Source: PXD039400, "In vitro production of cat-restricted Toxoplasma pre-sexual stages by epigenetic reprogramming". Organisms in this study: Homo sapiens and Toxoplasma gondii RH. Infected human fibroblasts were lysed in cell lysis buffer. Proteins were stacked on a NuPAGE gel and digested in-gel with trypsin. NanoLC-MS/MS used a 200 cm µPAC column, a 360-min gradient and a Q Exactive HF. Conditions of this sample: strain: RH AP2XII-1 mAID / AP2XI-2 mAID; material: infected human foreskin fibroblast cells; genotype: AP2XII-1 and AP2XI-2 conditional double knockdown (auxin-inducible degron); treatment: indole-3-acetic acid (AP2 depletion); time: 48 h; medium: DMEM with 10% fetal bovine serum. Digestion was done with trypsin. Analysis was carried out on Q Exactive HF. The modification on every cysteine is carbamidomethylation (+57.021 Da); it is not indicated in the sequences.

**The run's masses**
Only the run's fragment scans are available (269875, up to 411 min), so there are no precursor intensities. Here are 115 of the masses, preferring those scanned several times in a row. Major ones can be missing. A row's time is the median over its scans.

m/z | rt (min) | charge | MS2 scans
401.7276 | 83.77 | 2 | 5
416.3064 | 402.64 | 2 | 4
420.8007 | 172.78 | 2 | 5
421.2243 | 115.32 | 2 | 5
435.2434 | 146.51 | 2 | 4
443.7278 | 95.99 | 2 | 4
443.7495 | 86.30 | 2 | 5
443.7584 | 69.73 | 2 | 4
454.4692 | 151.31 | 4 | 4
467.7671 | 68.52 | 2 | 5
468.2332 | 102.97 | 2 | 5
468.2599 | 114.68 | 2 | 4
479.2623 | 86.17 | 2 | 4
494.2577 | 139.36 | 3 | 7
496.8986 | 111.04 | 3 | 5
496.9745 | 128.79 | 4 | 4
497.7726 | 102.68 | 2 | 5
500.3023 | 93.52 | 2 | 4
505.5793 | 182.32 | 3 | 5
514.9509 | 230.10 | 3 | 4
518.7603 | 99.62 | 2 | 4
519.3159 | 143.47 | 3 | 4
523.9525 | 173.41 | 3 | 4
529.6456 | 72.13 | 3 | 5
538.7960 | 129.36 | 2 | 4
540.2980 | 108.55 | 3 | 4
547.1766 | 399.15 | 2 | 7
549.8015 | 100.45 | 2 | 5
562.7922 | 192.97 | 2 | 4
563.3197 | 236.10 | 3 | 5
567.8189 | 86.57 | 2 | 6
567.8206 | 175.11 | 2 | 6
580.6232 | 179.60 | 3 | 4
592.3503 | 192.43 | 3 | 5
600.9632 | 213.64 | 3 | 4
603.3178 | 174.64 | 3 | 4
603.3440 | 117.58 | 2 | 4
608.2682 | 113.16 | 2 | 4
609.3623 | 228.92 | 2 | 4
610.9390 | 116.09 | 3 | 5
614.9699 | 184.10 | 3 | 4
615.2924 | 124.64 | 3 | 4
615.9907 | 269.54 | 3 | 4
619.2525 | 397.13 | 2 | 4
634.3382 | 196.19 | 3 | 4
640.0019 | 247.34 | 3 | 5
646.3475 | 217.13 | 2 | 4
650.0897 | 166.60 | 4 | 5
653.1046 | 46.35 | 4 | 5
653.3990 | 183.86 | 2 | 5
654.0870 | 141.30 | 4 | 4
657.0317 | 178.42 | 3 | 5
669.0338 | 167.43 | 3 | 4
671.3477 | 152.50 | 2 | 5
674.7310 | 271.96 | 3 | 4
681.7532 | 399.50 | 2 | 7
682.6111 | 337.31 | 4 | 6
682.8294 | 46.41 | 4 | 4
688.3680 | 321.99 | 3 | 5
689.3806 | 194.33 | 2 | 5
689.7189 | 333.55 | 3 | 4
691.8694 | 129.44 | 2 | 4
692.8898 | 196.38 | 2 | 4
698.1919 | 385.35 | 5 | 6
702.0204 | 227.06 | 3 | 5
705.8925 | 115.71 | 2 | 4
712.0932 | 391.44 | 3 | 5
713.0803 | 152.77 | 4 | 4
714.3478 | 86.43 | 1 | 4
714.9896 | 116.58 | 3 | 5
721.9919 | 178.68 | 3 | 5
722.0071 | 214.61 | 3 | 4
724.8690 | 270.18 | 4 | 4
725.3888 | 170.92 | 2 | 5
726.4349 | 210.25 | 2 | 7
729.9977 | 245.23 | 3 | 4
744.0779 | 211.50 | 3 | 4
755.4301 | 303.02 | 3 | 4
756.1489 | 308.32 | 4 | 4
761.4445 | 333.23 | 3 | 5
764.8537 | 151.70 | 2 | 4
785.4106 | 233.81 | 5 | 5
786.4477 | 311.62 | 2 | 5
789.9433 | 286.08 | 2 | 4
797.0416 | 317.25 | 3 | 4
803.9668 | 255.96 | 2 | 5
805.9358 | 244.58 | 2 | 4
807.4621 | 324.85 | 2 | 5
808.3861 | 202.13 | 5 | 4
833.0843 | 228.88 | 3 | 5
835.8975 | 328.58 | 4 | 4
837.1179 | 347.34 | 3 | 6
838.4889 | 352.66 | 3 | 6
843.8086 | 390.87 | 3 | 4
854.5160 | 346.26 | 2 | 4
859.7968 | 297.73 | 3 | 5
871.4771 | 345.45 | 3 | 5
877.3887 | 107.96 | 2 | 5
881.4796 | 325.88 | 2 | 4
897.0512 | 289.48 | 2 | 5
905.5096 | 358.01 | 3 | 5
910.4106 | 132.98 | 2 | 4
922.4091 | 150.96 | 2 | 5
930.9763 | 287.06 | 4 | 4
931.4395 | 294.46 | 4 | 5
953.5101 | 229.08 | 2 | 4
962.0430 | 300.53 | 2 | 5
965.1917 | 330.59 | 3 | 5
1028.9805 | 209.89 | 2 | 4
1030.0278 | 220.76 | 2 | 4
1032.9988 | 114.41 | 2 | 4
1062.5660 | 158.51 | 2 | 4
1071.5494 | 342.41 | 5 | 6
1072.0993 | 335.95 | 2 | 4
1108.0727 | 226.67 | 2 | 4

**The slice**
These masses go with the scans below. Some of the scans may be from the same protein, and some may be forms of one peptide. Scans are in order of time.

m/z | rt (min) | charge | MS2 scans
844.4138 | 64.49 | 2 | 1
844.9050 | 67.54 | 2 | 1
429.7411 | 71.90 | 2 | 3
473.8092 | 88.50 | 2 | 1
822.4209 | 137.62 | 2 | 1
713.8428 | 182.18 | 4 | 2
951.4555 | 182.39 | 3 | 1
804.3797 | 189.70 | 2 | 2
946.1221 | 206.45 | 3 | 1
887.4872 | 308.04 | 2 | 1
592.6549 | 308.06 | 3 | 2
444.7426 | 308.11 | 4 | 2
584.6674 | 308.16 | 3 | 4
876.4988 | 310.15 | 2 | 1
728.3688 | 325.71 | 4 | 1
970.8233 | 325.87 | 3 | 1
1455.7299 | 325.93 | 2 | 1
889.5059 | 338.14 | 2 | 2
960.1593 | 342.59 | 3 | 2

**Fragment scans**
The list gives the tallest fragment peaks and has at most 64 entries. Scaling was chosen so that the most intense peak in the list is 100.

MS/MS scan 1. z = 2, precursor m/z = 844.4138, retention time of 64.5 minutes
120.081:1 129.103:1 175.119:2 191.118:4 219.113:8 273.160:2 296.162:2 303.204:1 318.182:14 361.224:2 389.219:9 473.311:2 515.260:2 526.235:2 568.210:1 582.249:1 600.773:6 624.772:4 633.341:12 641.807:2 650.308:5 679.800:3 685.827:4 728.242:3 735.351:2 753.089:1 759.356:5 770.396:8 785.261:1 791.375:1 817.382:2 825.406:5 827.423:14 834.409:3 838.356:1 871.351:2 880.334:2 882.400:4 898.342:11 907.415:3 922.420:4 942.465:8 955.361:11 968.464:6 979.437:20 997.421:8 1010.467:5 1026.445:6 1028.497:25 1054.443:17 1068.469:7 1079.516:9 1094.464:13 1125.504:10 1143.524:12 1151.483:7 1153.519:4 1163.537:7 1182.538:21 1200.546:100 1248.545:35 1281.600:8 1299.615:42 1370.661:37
Peptide: AFVAVGDSNGHCGLGVK, probability 99%
From: Small ribosomal subunit protein uS5 (BN1205_106930, B9PZF2, Toxoplasma gondii)
Marked peaks:
ion	m/z
imm(F)	120.081
y1-H2O+	129.103
a2+	191.118
b2+	219.113
y3+	303.204
b3+	318.182
a4+	361.224
b4+	389.219
y5+	473.311
y12++	600.773
y6+	633.341
y13-NH3++	641.807
y13++	650.308
y14++	685.827
y7+	770.396
y8+	827.423
y10+	1028.497
y11-H2O+	1125.504
y11+	1143.524
y12-H2O+	1182.538
y12+	1200.546
y13-H2O+	1281.600
y13+	1299.615
y14+	1370.661

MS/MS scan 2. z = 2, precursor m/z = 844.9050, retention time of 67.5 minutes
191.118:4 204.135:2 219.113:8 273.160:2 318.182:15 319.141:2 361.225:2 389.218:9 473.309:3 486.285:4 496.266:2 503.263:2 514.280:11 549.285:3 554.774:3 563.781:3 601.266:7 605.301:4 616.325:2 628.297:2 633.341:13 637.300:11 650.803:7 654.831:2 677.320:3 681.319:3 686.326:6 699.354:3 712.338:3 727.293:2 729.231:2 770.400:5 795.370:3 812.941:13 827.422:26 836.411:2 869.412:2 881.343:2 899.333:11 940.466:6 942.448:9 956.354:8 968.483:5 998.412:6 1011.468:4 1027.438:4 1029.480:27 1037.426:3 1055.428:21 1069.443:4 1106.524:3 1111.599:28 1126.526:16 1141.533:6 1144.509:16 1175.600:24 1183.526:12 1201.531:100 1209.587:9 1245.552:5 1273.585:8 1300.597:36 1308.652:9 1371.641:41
Against scan 1, the neutral mass is about 0.98 Da heavier. Recurring here: that scan's b2+, b3+, b4+, y5+, y6+, y7+ and y8+. Moved by the same mass, divided by the ion's charge: that scan's y10+ to 1029.480, y11+ to 1144.509, y12+ to 1201.531, y12++ to 601.266, y13+ to 1300.597.
Peptide: AFVAVGDSN[+0.9840]GHCGLGVK, probability 99%
From: Small ribosomal subunit protein uS5 (BN1205_106930, B9PZF2, Toxoplasma gondii)
Marked peaks:
ion	m/z
a2+	191.118
b2+	219.113
b3+	318.182
a4+	361.225
b4+	389.218
y5+	473.309
y12++	601.266
y6+	633.341
y13++	650.803
y14-H2O++	677.320
y14++	686.326
y7+	770.400
y8+	827.422
y9+	942.448
y10-H2O+	1011.468
y10+	1029.480
y11+	1144.509
y12-H2O+	1183.526
y12+	1201.531
y13+	1300.597
y14+	1371.641

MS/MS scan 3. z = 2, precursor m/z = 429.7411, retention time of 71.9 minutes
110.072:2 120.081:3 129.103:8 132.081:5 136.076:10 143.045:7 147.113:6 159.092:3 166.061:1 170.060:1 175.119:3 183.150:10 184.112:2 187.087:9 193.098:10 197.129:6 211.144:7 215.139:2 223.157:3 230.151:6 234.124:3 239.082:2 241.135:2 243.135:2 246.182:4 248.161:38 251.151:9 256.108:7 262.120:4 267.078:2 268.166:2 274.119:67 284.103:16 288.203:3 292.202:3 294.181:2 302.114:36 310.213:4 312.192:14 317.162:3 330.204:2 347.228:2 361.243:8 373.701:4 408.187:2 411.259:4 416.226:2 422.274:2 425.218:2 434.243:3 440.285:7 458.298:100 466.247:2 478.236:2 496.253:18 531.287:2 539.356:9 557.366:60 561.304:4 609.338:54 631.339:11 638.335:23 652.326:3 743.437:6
Peptide: DWVPITK, probability 99%
From: Small ribosomal subunit protein uS5 (BN1205_106930, B9PZF2, Toxoplasma gondii)
Marked peaks:
ion	m/z
y1-H2O+	129.103
y1+	147.113
imm(W)	159.092
internal PI-CO	183.150
internal VP	197.129
internal PI	211.144
internal IT	215.139
y2-H2O+	230.151
y2+	248.161
a2+	274.119
b2-H2O+	284.103
internal PIT-H2O	294.181
b2+	302.114
internal VPI	310.213
internal PIT	312.192
y3+	361.243
internal VPIT	411.259
y4-H2O+	440.285
y4+	458.298
y5-H2O+	539.356
y5+	557.366

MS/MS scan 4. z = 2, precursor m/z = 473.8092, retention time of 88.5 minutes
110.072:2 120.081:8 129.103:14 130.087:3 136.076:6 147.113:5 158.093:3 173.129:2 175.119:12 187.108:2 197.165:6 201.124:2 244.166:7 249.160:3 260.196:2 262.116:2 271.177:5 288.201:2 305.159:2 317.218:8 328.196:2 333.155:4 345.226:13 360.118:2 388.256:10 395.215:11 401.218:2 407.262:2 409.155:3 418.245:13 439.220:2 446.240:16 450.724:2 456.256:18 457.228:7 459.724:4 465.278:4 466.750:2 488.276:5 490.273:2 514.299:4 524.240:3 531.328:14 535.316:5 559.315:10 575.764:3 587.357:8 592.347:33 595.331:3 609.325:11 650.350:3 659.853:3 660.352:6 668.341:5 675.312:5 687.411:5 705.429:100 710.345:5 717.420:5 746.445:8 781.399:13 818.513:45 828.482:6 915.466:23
Peptide: KILGFAGIK, probability 99%
From: Small ribosomal subunit protein uS5 (BN1205_106930, B9PZF2, Toxoplasma gondii)
Marked peaks:
ion	m/z
imm(F)	120.081
y1-H2O+	129.103
y1-NH3+	130.087
y1+	147.113
y2+	260.196
b5-H2O++	271.177
y3+	317.218
internal GFAG	333.155
y4+	388.256
y5+	535.316
y6+	592.347
b7+	687.411
y7+	705.429
y8+	818.513

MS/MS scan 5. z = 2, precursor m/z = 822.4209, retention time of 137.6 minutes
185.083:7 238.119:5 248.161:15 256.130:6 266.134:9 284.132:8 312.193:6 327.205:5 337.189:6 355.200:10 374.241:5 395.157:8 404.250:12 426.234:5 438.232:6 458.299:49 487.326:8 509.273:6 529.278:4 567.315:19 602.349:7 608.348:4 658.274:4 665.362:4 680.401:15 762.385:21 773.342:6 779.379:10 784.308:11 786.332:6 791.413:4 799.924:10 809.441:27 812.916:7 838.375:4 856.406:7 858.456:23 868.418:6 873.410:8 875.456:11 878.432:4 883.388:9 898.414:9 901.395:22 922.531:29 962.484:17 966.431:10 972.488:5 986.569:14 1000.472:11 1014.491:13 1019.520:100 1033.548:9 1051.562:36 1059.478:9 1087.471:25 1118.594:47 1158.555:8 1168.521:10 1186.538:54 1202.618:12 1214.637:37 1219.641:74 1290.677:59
Relative to scan 3, this peptide measures about 785.36 Da heavier. Recurring here: scan 3's y2+ and y4+. Shifted by that mass: that scan's b2+ to 1087.471 (b10+ here).
Peptide: GGAEDDLKDWVPITK, probability 99%
From: Small ribosomal subunit protein uS5 (BN1205_106930, B9PZF2, Toxoplasma gondii)
Marked peaks:
ion	m/z
y2+	248.161
internal PIT	312.193
y4+	458.299
internal KDWV	529.278
b7+	658.274
y11++	665.362
b9-H2O+	883.388
b9+	901.395
y8+	986.569
a10+	1059.478
b10+	1087.471
b11-H2O+	1168.521
b11+	1186.538
Another precursor seems to contribute: APSVATVGSICDLNLK (2+), giving b3+ 256.130, b4+ 355.200, y3+ 374.241, b5+ 426.234, y4+ 487.326, y5+ 602.349, y6+ 762.385, y9+ 1019.520, y10+ 1118.594, b12+ 1158.555, y11+ 1219.641, y12+ 1290.677

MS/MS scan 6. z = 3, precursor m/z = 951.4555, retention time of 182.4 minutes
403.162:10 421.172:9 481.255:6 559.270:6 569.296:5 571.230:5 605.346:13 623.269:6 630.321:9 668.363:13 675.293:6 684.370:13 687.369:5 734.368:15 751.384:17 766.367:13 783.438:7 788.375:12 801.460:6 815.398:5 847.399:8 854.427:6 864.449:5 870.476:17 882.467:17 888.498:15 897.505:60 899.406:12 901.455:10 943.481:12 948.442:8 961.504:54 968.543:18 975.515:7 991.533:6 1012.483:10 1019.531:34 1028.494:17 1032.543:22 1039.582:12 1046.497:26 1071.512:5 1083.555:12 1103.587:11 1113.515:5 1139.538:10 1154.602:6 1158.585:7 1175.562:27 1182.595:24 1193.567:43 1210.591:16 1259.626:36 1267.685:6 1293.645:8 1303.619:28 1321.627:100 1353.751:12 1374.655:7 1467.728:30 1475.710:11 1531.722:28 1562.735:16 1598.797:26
Peptide: EYQIIDHFFQPGNCAAPLKDDVM[+15.9949]K, probability 90%
From: Small ribosomal subunit protein uS5 (BN1205_106930, B9PZF2, Toxoplasma gondii)
Marked peaks:
ion	m/z
b3-H2O+	403.162
b3+	421.172
y8++	481.255
y5-CH4SO+	559.270
internal PLKDD	569.296
internal PGNCAA	571.230
y5+	623.269
b5-NH3+	630.321
internal PLKDDV	668.363
y6-CH4SO+	687.369
y14-CH4SO++	734.368
y14++	766.367
y7+	864.449
y8-CH4SO+	897.505
y8+	961.504
y9-CH4SO+	968.543
b8-H2O+	1028.494
y9+	1032.543
y10-CH4SO+	1039.582
b8+	1046.497
y10+	1103.587
b9-H2O+	1175.562
b9+	1193.567
b10-H2O+	1303.619
b10+	1321.627
y14-CH4SO+	1467.728
b12+	1475.710
y14+	1531.722

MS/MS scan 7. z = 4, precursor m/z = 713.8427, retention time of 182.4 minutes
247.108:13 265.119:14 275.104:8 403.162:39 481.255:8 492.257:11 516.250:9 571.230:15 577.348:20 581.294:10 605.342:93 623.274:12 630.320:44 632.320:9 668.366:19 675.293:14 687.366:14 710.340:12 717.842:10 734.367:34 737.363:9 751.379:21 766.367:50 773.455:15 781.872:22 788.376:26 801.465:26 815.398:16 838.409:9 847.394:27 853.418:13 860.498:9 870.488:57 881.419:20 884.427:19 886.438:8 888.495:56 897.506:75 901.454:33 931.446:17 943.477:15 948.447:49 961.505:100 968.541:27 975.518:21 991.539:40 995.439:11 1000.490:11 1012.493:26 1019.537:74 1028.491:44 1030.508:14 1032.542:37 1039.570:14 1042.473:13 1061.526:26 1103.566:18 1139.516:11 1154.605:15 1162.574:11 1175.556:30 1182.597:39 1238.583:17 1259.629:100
The same neutral mass as scan 6, at another charge and at about the same time. Recurring here: that scan's y5+, y8+, y8++, y9+, y10+ and y14++.
Peptide: EYQIIDHFFQPGNCAAPLKDDVM[+15.9949]K, probability 90%
From: Small ribosomal subunit protein uS5 (BN1205_106930, B9PZF2, Toxoplasma gondii)
Marked peaks:
ion	m/z
a2+	265.119
b2-H2O+	275.104
b3-H2O+	403.162
y8++	481.255
b4-H2O+	516.250
internal PGNCAA	571.230
y5+	623.274
b5-NH3+	630.320
internal PLKDDV	668.366
y6-CH4SO+	687.366
y13++	717.842
y14-CH4SO++	734.367
y14++	766.367
b7-H2O+	881.419
y8-CH4SO+	897.506
y8+	961.505
y9-CH4SO+	968.541
b8-H2O+	1028.491
y9+	1032.542
y10+	1103.566
b9-H2O+	1175.556

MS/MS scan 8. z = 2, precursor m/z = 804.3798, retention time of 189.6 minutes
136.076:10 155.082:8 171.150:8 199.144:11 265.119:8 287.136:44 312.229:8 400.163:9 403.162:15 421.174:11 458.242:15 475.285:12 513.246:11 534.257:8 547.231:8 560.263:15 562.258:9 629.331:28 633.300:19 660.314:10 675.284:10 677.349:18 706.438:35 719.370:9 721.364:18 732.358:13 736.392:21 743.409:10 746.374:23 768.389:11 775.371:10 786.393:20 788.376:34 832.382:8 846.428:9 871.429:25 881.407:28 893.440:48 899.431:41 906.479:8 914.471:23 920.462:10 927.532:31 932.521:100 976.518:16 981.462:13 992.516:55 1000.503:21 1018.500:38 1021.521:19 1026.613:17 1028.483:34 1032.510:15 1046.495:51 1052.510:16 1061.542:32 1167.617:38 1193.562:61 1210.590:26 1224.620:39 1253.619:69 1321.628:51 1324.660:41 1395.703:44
Relative to scan 6, this peptide measures about 1244.60 Da lighter. Shared peaks include that scan's b3+, b8+, b9+ and b10+.
Peptide: EYQIIDHFFQPGN, probability 98%
From: Small ribosomal subunit protein uS5 (BN1205_106930, B9PZF2, Toxoplasma gondii)
Marked peaks:
ion	m/z
imm(Y)	136.076
a2+	265.119
y3+	287.136
internal DHF	400.163
b3-H2O+	403.162
b3+	421.174
internal IDHF	513.246
b4+	534.257
internal DHFF	547.231
internal HFFQ	560.263
y5+	562.258
b5-H2O+	629.331
a7+	871.429
b7-H2O+	881.407
b7+	899.431
a8+	1018.500
b8-H2O+	1028.483
b8+	1046.495
b9+	1193.562
b10+	1321.628

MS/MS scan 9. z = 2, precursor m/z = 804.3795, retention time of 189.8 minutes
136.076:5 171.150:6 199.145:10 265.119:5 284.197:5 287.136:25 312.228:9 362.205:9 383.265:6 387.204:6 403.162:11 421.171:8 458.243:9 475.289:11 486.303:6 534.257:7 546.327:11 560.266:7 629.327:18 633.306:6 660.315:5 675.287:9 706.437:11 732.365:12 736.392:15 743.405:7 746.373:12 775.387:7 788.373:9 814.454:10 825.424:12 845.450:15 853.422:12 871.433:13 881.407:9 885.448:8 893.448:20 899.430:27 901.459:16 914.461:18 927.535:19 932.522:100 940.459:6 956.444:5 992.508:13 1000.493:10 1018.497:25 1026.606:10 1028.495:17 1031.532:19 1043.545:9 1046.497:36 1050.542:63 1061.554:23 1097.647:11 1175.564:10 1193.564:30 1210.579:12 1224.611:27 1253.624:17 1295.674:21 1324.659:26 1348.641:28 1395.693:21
Same precursor as scan 8 and at about the same time. Recurring here: that scan's b3+, b4+, b7+, b8+, b9+ and y3+.
Peptide: EYQIIDHFFQPGN, probability 98%
From: Small ribosomal subunit protein uS5 (BN1205_106930, B9PZF2, Toxoplasma gondii)
Marked peaks:
ion	m/z
imm(Y)	136.076
a2+	265.119
y3+	287.136
b3-H2O+	403.162
b3+	421.171
b4+	534.257
internal HFFQ	560.266
b5-H2O+	629.327
a7+	871.433
b7+	899.430
a8+	1018.497
b8-H2O+	1028.495
b8+	1046.497
b9-H2O+	1175.564
b9+	1193.564

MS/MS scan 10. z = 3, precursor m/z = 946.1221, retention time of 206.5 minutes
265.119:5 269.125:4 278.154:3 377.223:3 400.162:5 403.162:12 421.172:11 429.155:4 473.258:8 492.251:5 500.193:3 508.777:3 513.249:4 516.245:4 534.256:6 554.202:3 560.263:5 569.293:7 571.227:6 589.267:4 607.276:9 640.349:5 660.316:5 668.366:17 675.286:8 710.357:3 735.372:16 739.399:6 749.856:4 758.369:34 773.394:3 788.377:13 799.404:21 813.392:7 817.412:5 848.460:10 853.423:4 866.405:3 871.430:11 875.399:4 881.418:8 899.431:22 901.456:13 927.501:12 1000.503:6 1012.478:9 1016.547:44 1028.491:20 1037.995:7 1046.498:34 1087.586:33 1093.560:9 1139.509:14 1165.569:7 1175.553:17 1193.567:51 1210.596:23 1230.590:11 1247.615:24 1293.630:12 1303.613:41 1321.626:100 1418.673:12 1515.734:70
Compared with scan 7, the neutral mass is about 16.00 Da lighter. Shifted by that mass, divided by the ion's charge: that scan's y5+ to 607.276, y8++ to 473.258, y9+ to 1016.547, y10+ to 1087.586, y14++ to 758.369.
Peptide: EYQIIDHFFQPGNCAAPLKDDVMK, probability 99%
From: Small ribosomal subunit protein uS5 (BN1205_106930, B9PZF2, Toxoplasma gondii)
Marked peaks:
ion	m/z
a2+	265.119
internal PGN	269.125
y2+	278.154
y3+	377.223
internal DHF	400.162
b3-H2O+	403.162
b3+	421.172
internal PGNC	429.155
y8++	473.258
y4+	492.251
internal PGNCA	500.193
y9++	508.777
internal IDHF	513.249
b4-H2O+	516.245
b4+	534.256
internal HFFQ	560.263
internal PLKDD	569.293
internal PGNCAA	571.227
y5-H2O+	589.267
y5+	607.276
internal PLKDDV	668.366
y6+	735.372
y14-NH3++	749.856
y14++	758.369
y15-H2O++	813.392
y7+	848.460
a7+	871.430
b7-H2O+	881.418
b7+	899.431
y8-H2O+	927.501
y9+	1016.547
b8-H2O+	1028.491
y18++	1037.995
b8+	1046.498
y10+	1087.586
a9+	1165.569
b9-H2O+	1175.553
b9+	1193.567
y11+	1247.615
a10+	1293.630
b10-H2O+	1303.613
b10+	1321.626
b11+	1418.673
y14+	1515.734

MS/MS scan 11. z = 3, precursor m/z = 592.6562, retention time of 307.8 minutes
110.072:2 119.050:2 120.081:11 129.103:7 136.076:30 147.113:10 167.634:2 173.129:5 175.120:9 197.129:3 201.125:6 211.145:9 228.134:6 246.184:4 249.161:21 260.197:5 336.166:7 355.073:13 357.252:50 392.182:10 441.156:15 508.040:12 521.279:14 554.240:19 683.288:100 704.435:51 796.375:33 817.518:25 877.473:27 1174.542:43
Peptide: ISSIEEIYLFSLPIK with an aluminium ion in place of three protons (+23.958 Da); the site is not settled, probability 90%
From: Small ribosomal subunit protein uS5 (BN1205_106930, B9PZF2, Toxoplasma gondii)
Marked peaks:
ion	m/z
imm(F)	120.081
y1-H2O+	129.103
imm(Y)	136.076
y1+	147.113
a2+	173.129
b2+	201.125
internal LP	211.145
y2+	260.197
y3+	357.252
internal SSIE[+23.9581]	441.156
b5+	554.240
b6+	683.288
y6+	704.435
b7+	796.375
y7+	817.518

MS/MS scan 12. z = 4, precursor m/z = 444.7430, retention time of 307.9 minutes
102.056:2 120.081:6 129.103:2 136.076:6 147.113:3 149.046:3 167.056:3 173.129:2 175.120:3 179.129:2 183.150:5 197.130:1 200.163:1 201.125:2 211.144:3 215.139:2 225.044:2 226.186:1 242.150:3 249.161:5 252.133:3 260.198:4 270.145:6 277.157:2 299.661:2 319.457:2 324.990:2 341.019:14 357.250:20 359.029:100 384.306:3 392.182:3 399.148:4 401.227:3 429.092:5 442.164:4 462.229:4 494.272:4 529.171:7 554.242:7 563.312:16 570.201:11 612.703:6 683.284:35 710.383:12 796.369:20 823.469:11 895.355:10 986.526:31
Same neutral mass as scan 11, in a different charge state and at about the same time. Recurring here: scan 11's b2+, b5+, b6+, b7+, y1+, y2+ and y3+.
Peptide: ISSIEEIYLFSLPIK with an aluminium ion in place of three protons (+23.958 Da) (unlocalised), probability 90%
From: Small ribosomal subunit protein uS5 (BN1205_106930, B9PZF2, Toxoplasma gondii)
Marked peaks:
ion	m/z
imm(E)	102.056
imm(F)	120.081
y1-H2O+	129.103
imm(Y)	136.076
y1+	147.113
a2+	173.129
y3++	179.129
b2+	201.125
y2+	260.198
b3-H2O+	270.145
y3+	357.250
b5+	554.242
b6+	683.284
b7+	796.369

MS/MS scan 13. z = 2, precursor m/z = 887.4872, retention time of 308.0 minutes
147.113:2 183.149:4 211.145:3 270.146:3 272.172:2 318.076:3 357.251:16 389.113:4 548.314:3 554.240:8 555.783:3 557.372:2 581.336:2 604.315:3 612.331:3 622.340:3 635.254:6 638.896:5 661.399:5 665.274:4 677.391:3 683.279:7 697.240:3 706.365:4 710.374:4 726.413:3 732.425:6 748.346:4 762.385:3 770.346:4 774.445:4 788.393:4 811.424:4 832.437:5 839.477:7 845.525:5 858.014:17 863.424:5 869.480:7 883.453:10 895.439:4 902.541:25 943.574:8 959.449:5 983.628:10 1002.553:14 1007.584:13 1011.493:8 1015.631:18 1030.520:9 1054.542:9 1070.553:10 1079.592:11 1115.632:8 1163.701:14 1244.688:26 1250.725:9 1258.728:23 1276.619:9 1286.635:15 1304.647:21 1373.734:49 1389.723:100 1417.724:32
Peptide: none found

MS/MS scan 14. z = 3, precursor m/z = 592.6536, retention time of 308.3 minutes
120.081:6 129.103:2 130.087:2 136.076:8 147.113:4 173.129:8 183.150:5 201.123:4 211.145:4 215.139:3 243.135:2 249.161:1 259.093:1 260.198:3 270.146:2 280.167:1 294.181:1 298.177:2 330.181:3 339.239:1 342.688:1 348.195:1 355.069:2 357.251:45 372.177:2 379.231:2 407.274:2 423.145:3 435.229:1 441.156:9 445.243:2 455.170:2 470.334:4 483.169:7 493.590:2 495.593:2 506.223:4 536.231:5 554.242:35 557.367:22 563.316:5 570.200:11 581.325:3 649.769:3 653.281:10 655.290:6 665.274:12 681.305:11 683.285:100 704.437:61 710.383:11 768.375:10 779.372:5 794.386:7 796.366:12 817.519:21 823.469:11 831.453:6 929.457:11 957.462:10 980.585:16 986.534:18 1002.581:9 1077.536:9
Same neutral mass as scan 12, at another charge and at about the same time. The peaks in common include scan 12's b2+, b5+, b6+, b7+, y1+, y2+ and y3+.
Peptide: ISSIEEIYLFSLPIK with an aluminium ion in place of three protons (+23.958 Da); the site is not settled, probability 85%
From: Small ribosomal subunit protein uS5 (BN1205_106930, B9PZF2, Toxoplasma gondii)
Marked peaks:
ion	m/z
imm(F)	120.081
y1-H2O+	129.103
y1-NH3+	130.087
imm(Y)	136.076
y1+	147.113
a2+	173.129
internal LP-CO	183.150
b2+	201.123
internal LP	211.145
internal EI-CO	215.139
internal EI	243.135
y2+	260.198
b3-H2O+	270.146
internal SLP-H2O	280.167
internal SLP	298.177
internal LFS-H2O	330.181
y3-H2O+	339.239
internal LFS	348.195
y3+	357.251
internal SSIE[+23.9581]	441.156
internal FSLP	445.243
y4+	470.334
internal SIE[+23.9581]E	483.169
b5-H2O+	536.231
b5+	554.242
y5+	557.367
a6+	655.290
b6-H2O+	665.274
b6+	683.285
y6+	704.437
a7+	768.375
b7+	796.366
y7+	817.519
y8+	980.585

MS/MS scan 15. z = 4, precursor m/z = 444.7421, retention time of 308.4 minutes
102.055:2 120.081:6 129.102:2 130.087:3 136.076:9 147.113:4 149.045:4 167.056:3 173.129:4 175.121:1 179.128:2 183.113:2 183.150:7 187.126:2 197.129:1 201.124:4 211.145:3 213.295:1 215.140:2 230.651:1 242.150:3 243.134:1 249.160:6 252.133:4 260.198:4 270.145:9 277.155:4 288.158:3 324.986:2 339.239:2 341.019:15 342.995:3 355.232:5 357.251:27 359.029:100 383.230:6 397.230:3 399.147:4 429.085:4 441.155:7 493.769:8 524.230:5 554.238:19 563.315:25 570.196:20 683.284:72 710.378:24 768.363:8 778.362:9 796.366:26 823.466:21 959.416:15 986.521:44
The same neutral mass as scan 14, at another charge and at about the same time. The peaks in common include scan 14's b2+, b5+, b6+, b7+, y1+, y2+ and y3+.
Peptide: ISSIEEIYLFSLPIK with an aluminium ion in place of three protons (+23.958 Da) (unlocalised), probability 90%
From: Small ribosomal subunit protein uS5 (BN1205_106930, B9PZF2, Toxoplasma gondii)
Marked peaks:
ion	m/z
imm(E)	102.055
imm(F)	120.081
y1-H2O+	129.102
y1-NH3+	130.087
imm(Y)	136.076
y1+	147.113
a2+	173.129
y3++	179.128
b2-H2O+	183.113
b2+	201.124
y2+	260.198
b3-H2O+	270.145
b3+	288.158
y3-H2O+	339.239
y3+	357.251
b4-H2O+	383.230
internal SSIE[+23.9581]	441.155
b5+	554.238
b6+	683.284
b7-H2O+	778.362
b7+	796.366
b8+	959.416

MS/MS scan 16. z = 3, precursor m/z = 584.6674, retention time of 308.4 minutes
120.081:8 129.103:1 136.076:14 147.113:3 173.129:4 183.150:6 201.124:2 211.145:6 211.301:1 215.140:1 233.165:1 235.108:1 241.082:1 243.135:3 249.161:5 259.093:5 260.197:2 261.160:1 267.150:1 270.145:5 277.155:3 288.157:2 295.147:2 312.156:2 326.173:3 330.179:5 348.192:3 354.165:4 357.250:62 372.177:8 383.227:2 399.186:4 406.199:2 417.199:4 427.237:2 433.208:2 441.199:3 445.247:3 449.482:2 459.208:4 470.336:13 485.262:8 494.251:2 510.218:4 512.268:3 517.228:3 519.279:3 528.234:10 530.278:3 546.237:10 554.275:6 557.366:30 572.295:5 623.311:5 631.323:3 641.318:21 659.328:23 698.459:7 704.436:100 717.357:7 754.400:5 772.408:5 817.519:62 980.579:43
Compared with scan 14, this peptide measures about 23.96 Da lighter. Shared peaks include that scan's y1+, y2+, y3+, y4+, y5+, y6+, y7+ and y8+. Moved by the same mass: that scan's b5+ to 530.278, b6+ to 659.328, b7+ to 772.408.
Peptide: ISSIEEIYLFSLPIK, probability 98%
From: Small ribosomal subunit protein uS5 (BN1205_106930, B9PZF2, Toxoplasma gondii)
Marked peaks:
ion	m/z
imm(F)	120.081
y1-H2O+	129.103
imm(Y)	136.076
y1+	147.113
a2+	173.129
internal LP-CO	183.150
b2+	201.124
internal LP	211.145
internal IE-CO	215.140
internal LF-CO	233.165
internal FS	235.108
internal EE-H2O	241.082
internal IE	243.135
internal IY-CO	249.161
internal EE	259.093
y2+	260.197
internal LF	261.160
b3-H2O+	270.145
internal IY	277.155
b3+	288.157
internal LFS	348.192
internal IEE-H2O	354.165
y3+	357.250
internal IEE	372.177
b4-H2O+	383.227
internal EIY	406.199
internal SSIE	417.199
internal FSLP	445.247
internal SIEE	459.208
y4+	470.336
internal IEEI	485.262
b5-H2O+	512.268
internal EIYL	519.279
b5+	530.278
y5+	557.366
b6-H2O+	641.318
b6+	659.328
y6+	704.436
b7-H2O+	754.400
b7+	772.408
y7+	817.519
y8+	980.579

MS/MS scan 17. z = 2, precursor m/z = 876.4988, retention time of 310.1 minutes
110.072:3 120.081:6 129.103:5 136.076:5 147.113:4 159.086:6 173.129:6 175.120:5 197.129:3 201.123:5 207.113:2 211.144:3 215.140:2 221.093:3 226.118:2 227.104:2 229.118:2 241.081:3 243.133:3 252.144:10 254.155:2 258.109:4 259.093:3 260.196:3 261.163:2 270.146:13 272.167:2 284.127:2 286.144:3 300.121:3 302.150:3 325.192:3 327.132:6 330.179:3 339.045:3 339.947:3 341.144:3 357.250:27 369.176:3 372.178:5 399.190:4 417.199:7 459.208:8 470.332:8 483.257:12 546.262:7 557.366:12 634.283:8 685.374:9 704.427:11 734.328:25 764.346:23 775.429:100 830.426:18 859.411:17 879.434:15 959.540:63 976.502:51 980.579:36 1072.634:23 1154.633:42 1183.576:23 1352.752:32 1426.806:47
Same neutral mass as scan 16, in a different charge state, but 2 min later. Recurring here: scan 16's b2+, y1+, y2+, y3+, y4+, y5+, y6+ and y8+.
Peptide: ISSIEEIYLFSLPIK, probability 95%; alternatively ISSEIEIYLFSLPIK, probability 5%
From: Small ribosomal subunit protein uS5 (BN1205_106930, B9PZF2, Toxoplasma gondii)
Marked peaks under the best match:
ion	m/z
imm(F)	120.081
y1-H2O+	129.103
imm(Y)	136.076
y1+	147.113
a2+	173.129
b2+	201.123
y2+	260.196
b3-H2O+	270.146
y3+	357.250
y4+	470.332
y5+	557.366
y6+	704.427
y8+	980.579

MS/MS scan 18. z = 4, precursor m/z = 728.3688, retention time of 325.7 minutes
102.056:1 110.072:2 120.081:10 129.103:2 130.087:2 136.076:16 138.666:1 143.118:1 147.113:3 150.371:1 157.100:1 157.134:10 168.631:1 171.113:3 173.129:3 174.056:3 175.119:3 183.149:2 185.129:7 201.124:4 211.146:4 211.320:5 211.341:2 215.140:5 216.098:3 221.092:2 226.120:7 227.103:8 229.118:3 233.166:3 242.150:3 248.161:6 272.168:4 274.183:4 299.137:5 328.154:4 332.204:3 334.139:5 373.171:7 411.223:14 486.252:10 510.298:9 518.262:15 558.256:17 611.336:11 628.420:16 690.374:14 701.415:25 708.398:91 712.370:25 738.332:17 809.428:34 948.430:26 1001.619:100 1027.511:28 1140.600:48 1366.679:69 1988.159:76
Peptide: ALFDALSQTYGYLTPELW[+31.9898]TPTVYTK, probability 90%
From: Small ribosomal subunit protein uS5 (BN1205_106930, B9PZF2, Toxoplasma gondii)
Marked peaks:
ion	m/z
imm(E)	102.056
imm(F)	120.081
y1-H2O+	129.103
y1-NH3+	130.087
imm(Y)	136.076
y1+	147.113
a2+	157.134
internal LS-CO	173.129
b2+	185.129
internal LS	201.124
internal LT	215.140
internal SQ	216.098
internal YG	221.092
internal PE	227.103
y2+	248.161
internal FDA	334.139
y3+	411.223
y4+	510.298
b5+	518.262
internal PELW[+31.9898]	558.256
y5+	611.336
y6-H2O+	690.374
y6+	708.398
y7+	809.428
y8+	1027.511
y9+	1140.600
y11+	1366.679

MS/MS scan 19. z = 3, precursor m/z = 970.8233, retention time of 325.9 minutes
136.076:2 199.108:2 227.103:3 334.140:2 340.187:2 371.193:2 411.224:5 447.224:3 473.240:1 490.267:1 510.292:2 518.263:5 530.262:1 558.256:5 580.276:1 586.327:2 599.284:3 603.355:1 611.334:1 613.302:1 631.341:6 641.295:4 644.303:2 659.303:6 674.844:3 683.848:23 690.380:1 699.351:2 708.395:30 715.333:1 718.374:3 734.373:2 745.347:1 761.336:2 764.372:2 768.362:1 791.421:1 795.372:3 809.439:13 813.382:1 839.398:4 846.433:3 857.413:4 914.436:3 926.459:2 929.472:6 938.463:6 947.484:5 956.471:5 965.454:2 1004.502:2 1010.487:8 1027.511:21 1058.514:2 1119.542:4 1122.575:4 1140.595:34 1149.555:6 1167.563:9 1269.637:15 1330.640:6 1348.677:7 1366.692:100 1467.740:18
The same neutral mass as scan 18, at another charge and at about the same time. Recurring here: that scan's y3+, y4+, y5+, y6+, y7+, y8+, y9+ and y11+.
Peptide: ALFDALSQTYGYLTPELW[+31.9898]TPTVYTK, probability 90%
From: Small ribosomal subunit protein uS5 (BN1205_106930, B9PZF2, Toxoplasma gondii)
Marked peaks:
ion	m/z
imm(Y)	136.076
internal TP	199.108
internal PE	227.103
internal FDA	334.140
internal PEL	340.187
y3+	411.224
b4+	447.224
a5+	490.267
y4+	510.292
b5+	518.263
internal LW[+31.9898]TP	530.262
internal PELW[+31.9898]	558.256
y5+	611.334
b6+	631.341
internal PELW[+31.9898]T	659.303
y11-H2O++	674.844
y11++	683.848
y6-H2O+	690.380
y6+	708.395
b7+	718.374
y12++	734.373
y7-H2O+	791.421
y7+	809.439
b8+	846.433
b9-H2O+	929.472
b9+	947.484
y8-NH3+	1010.487
y8+	1027.511
y9-H2O+	1122.575
y9+	1140.595
b11-H2O+	1149.555
b11+	1167.563
y10+	1269.637
b12+	1330.640
y11-H2O+	1348.677
y11+	1366.692
y12+	1467.740

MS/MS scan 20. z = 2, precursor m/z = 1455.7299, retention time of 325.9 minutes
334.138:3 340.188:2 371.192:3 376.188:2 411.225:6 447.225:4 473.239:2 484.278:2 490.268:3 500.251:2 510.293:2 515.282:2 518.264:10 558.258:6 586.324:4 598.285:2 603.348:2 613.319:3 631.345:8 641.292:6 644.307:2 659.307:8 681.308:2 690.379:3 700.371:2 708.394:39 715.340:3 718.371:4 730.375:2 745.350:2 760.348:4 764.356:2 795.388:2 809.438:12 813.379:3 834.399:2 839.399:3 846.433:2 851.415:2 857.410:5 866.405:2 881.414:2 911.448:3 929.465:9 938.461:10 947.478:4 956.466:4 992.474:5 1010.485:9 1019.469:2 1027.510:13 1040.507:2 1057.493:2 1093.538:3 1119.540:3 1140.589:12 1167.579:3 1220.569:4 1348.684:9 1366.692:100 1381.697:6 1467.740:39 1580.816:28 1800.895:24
Same neutral mass as scan 18, in a different charge state and at about the same time. Recurring here: scan 18's b5+, y3+, y4+, y6+, y7+, y8+, y9+ and y11+.
Peptide: ALFDALSQTYGYLTPELW[+31.9898]TPTVYTK, probability 90%
From: Small ribosomal subunit protein uS5 (BN1205_106930, B9PZF2, Toxoplasma gondii)
Marked peaks:
ion	m/z
internal FDA	334.138
internal PEL	340.188
internal LFD	376.188
y3+	411.225
b4+	447.225
a5+	490.268
b5-H2O+	500.251
y4+	510.293
b5+	518.264
internal PELW[+31.9898]	558.258
a6+	603.348
b6+	631.345
internal PELW[+31.9898]T	659.307
y6-H2O+	690.379
b7-H2O+	700.371
y6+	708.394
b7+	718.371
y7+	809.438
b8+	846.433
b9-H2O+	929.465
b9+	947.478
y8-NH3+	1010.485
y8+	1027.510
b10-NH3+	1093.538
y9+	1140.589
b11+	1167.579
y11-H2O+	1348.684
y11+	1366.692
y12+	1467.740
y13+	1580.816
y15+	1800.895

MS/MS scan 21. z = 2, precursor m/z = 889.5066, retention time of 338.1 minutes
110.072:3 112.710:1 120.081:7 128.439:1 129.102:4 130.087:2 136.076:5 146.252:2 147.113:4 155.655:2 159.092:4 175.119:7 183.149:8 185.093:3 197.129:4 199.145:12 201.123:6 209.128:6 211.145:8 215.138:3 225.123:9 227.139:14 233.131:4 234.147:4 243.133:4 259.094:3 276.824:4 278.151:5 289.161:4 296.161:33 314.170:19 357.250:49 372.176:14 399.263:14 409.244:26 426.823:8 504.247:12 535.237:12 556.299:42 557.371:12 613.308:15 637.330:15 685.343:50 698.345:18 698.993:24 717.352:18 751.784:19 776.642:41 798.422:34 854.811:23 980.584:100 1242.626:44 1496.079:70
Relative to scan 17, the neutral mass is about 26.02 Da heavier. Shared peaks include scan 17's y1+, y3+, y5+ and y8+. Moved by the same mass: that scan's b2+ to 227.139.
Peptide: [+26.0157]-ISSIEEIYLFSLPIK, probability 90%
From: Small ribosomal subunit protein uS5 (BN1205_106930, B9PZF2, Toxoplasma gondii)
Marked peaks:
ion	m/z
imm(F)	120.081
y1-H2O+	129.102
y1-NH3+	130.087
imm(Y)	136.076
y1+	147.113
internal LP-CO	183.149
a2+	199.145
internal SI	201.123
b2-H2O+	209.128
internal LP	211.145
internal IE-CO	215.138
internal IE-H2O	225.123
b2+	227.139
internal IE	243.133
internal EE	259.094
b3-H2O+	296.161
b3+	314.170
y3+	357.250
internal IEE	372.176
b4-H2O+	409.244
b5+	556.299
y5+	557.371
b6+	685.343
b7+	798.422
y8+	980.584

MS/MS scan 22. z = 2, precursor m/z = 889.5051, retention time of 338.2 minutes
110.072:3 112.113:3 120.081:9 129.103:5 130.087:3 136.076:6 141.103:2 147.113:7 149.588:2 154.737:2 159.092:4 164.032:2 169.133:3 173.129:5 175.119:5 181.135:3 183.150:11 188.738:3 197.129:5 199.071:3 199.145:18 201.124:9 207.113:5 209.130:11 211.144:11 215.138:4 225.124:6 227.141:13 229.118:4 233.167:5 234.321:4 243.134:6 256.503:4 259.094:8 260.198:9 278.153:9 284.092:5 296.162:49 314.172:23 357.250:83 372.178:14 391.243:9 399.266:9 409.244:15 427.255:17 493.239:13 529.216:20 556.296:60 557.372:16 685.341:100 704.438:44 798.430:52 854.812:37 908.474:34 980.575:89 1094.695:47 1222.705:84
The same precursor as scan 21 and at about the same time. Shared peaks include scan 21's b3+, b5+, b6+, b7+, y1+, y3+, y5+ and y8+.
Peptide: [+26.0157]-ISSIEEIYLFSLPIK, probability 90%
From: Small ribosomal subunit protein uS5 (BN1205_106930, B9PZF2, Toxoplasma gondii)
Marked peaks:
ion	m/z
a1+	112.113
imm(F)	120.081
y1-H2O+	129.103
y1-NH3+	130.087
imm(Y)	136.076
y1+	147.113
internal SI-CO	173.129
internal LP-CO	183.150
a2+	199.145
internal SI	201.124
b2-H2O+	209.130
internal LP	211.144
internal IE-CO	215.138
internal IE-H2O	225.124
b2+	227.141
internal IE	243.134
internal EE	259.094
y2+	260.198
b3-H2O+	296.162
b3+	314.172
y3+	357.250
internal IEE	372.178
b4-H2O+	409.244
b4+	427.255
b5+	556.296
y5+	557.372
b6+	685.341
y6+	704.438
b7+	798.430
y8+	980.575
y10+	1222.705

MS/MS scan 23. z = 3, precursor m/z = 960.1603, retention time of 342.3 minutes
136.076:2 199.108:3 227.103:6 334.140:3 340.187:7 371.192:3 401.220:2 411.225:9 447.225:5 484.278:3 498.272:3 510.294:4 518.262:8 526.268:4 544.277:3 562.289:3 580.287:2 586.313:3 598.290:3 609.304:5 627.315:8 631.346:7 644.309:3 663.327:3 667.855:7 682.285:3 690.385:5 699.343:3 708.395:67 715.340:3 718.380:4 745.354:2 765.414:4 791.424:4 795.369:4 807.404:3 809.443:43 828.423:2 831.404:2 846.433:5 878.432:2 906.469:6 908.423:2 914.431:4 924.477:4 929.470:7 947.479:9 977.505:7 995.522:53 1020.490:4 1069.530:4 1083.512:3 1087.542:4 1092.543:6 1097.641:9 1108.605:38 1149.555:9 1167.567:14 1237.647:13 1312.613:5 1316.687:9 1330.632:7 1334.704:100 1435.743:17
Against scan 20, this peptide measures about 31.99 Da lighter. The peaks in common include that scan's b7+, b8+, b9+, b11+, y3+, y4+, y6+ and y7+. Shifted by that mass: scan 20's y8+ to 995.522, y9+ to 1108.605, y11+ to 1334.704, y12+ to 1435.743.
Peptide: ALFDALSQTYGYLTPELWTPTVYTK, probability 99%
From: Small ribosomal subunit protein uS5 (BN1205_106930, B9PZF2, Toxoplasma gondii)
Marked peaks:
ion	m/z
imm(Y)	136.076
internal TP	199.108
internal PE	227.103
internal FDA	334.140
internal PEL	340.187
internal LWT	401.220
y3+	411.225
b4+	447.225
internal LWTP	498.272
y4+	510.294
b5+	518.262
internal PELW	526.268
internal PTVYT	562.289
internal PELWT	627.315
b6+	631.346
y11++	667.855
y6-H2O+	690.385
y6+	708.395
b7+	718.380
y7-H2O+	791.424
y7+	809.443
b8-H2O+	828.423
b8+	846.433
b9-H2O+	929.470
b9+	947.479
y8-H2O+	977.505
y8+	995.522
b10-H2O+	1092.543
y9+	1108.605
b11-H2O+	1149.555
b11+	1167.567
y10+	1237.647
b12-H2O+	1312.613
y11-H2O+	1316.687
b12+	1330.632
y11+	1334.704
y12+	1435.743

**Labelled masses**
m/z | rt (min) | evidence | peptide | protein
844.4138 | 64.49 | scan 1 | AFVAVGDSNGHCGLGVK | Small ribosomal subunit protein uS5 (B9PZF2)
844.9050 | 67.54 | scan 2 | AFVAVGDSN[+0.9840]GHCGLGVK | Small ribosomal subunit protein uS5 (B9PZF2)
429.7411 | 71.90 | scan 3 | DWVPITK | Small ribosomal subunit protein uS5 (B9PZF2)
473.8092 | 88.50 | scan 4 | KILGFAGIK | Small ribosomal subunit protein uS5 (B9PZF2)
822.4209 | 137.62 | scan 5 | GGAEDDLKDWVPITK | Small ribosomal subunit protein uS5 (B9PZF2)
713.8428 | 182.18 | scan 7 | EYQIIDHFFQPGNCAAPLKDDVM[+15.9949]K | Small ribosomal subunit protein uS5 (B9PZF2)
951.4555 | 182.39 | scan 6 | EYQIIDHFFQPGNCAAPLKDDVM[+15.9949]K | Small ribosomal subunit protein uS5 (B9PZF2)
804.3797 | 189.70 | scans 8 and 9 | EYQIIDHFFQPGN | Small ribosomal subunit protein uS5 (B9PZF2)
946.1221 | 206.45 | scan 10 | EYQIIDHFFQPGNCAAPLKDDVMK | Small ribosomal subunit protein uS5 (B9PZF2)
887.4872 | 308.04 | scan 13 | not assigned | -
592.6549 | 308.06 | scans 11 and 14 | ISSIEEIYLFSLPIK, carrying an aluminium ion in place of three protons (+23.958 Da) at an undetermined site | Small ribosomal subunit protein uS5 (B9PZF2)
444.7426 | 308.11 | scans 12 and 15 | ISSIEEIYLFSLPIK and an aluminium ion in place of three protons (+23.958 Da), position not fixed by the fragments | Small ribosomal subunit protein uS5 (B9PZF2)
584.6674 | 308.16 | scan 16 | ISSIEEIYLFSLPIK | Small ribosomal subunit protein uS5 (B9PZF2)
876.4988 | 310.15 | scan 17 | ISSIEEIYLFSLPIK | Small ribosomal subunit protein uS5 (B9PZF2)
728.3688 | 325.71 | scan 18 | ALFDALSQTYGYLTPELW[+31.9898]TPTVYTK | Small ribosomal subunit protein uS5 (B9PZF2)
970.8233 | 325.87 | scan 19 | ALFDALSQTYGYLTPELW[+31.9898]TPTVYTK | Small ribosomal subunit protein uS5 (B9PZF2)
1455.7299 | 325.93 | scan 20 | ALFDALSQTYGYLTPELW[+31.9898]TPTVYTK | Small ribosomal subunit protein uS5 (B9PZF2)
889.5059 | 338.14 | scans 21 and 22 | [+26.0157]-ISSIEEIYLFSLPIK | Small ribosomal subunit protein uS5 (B9PZF2)
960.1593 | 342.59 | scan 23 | ALFDALSQTYGYLTPELWTPTVYTK | Small ribosomal subunit protein uS5 (B9PZF2)

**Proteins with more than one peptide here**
- Scans 1, 2, 3, 4, 5, 6, 7, 8, 9, 10, 11, 12, 14, 15, 16, 17, 18, 19, 20, 21, 22 and 23: 8 peptides of Small ribosomal subunit protein uS5 (BN1205_106930, B9PZF2, Toxoplasma gondii). These scans cover residues 28-42, 52-90, 108-124, 194-202 and 221-245 of its 269 residues.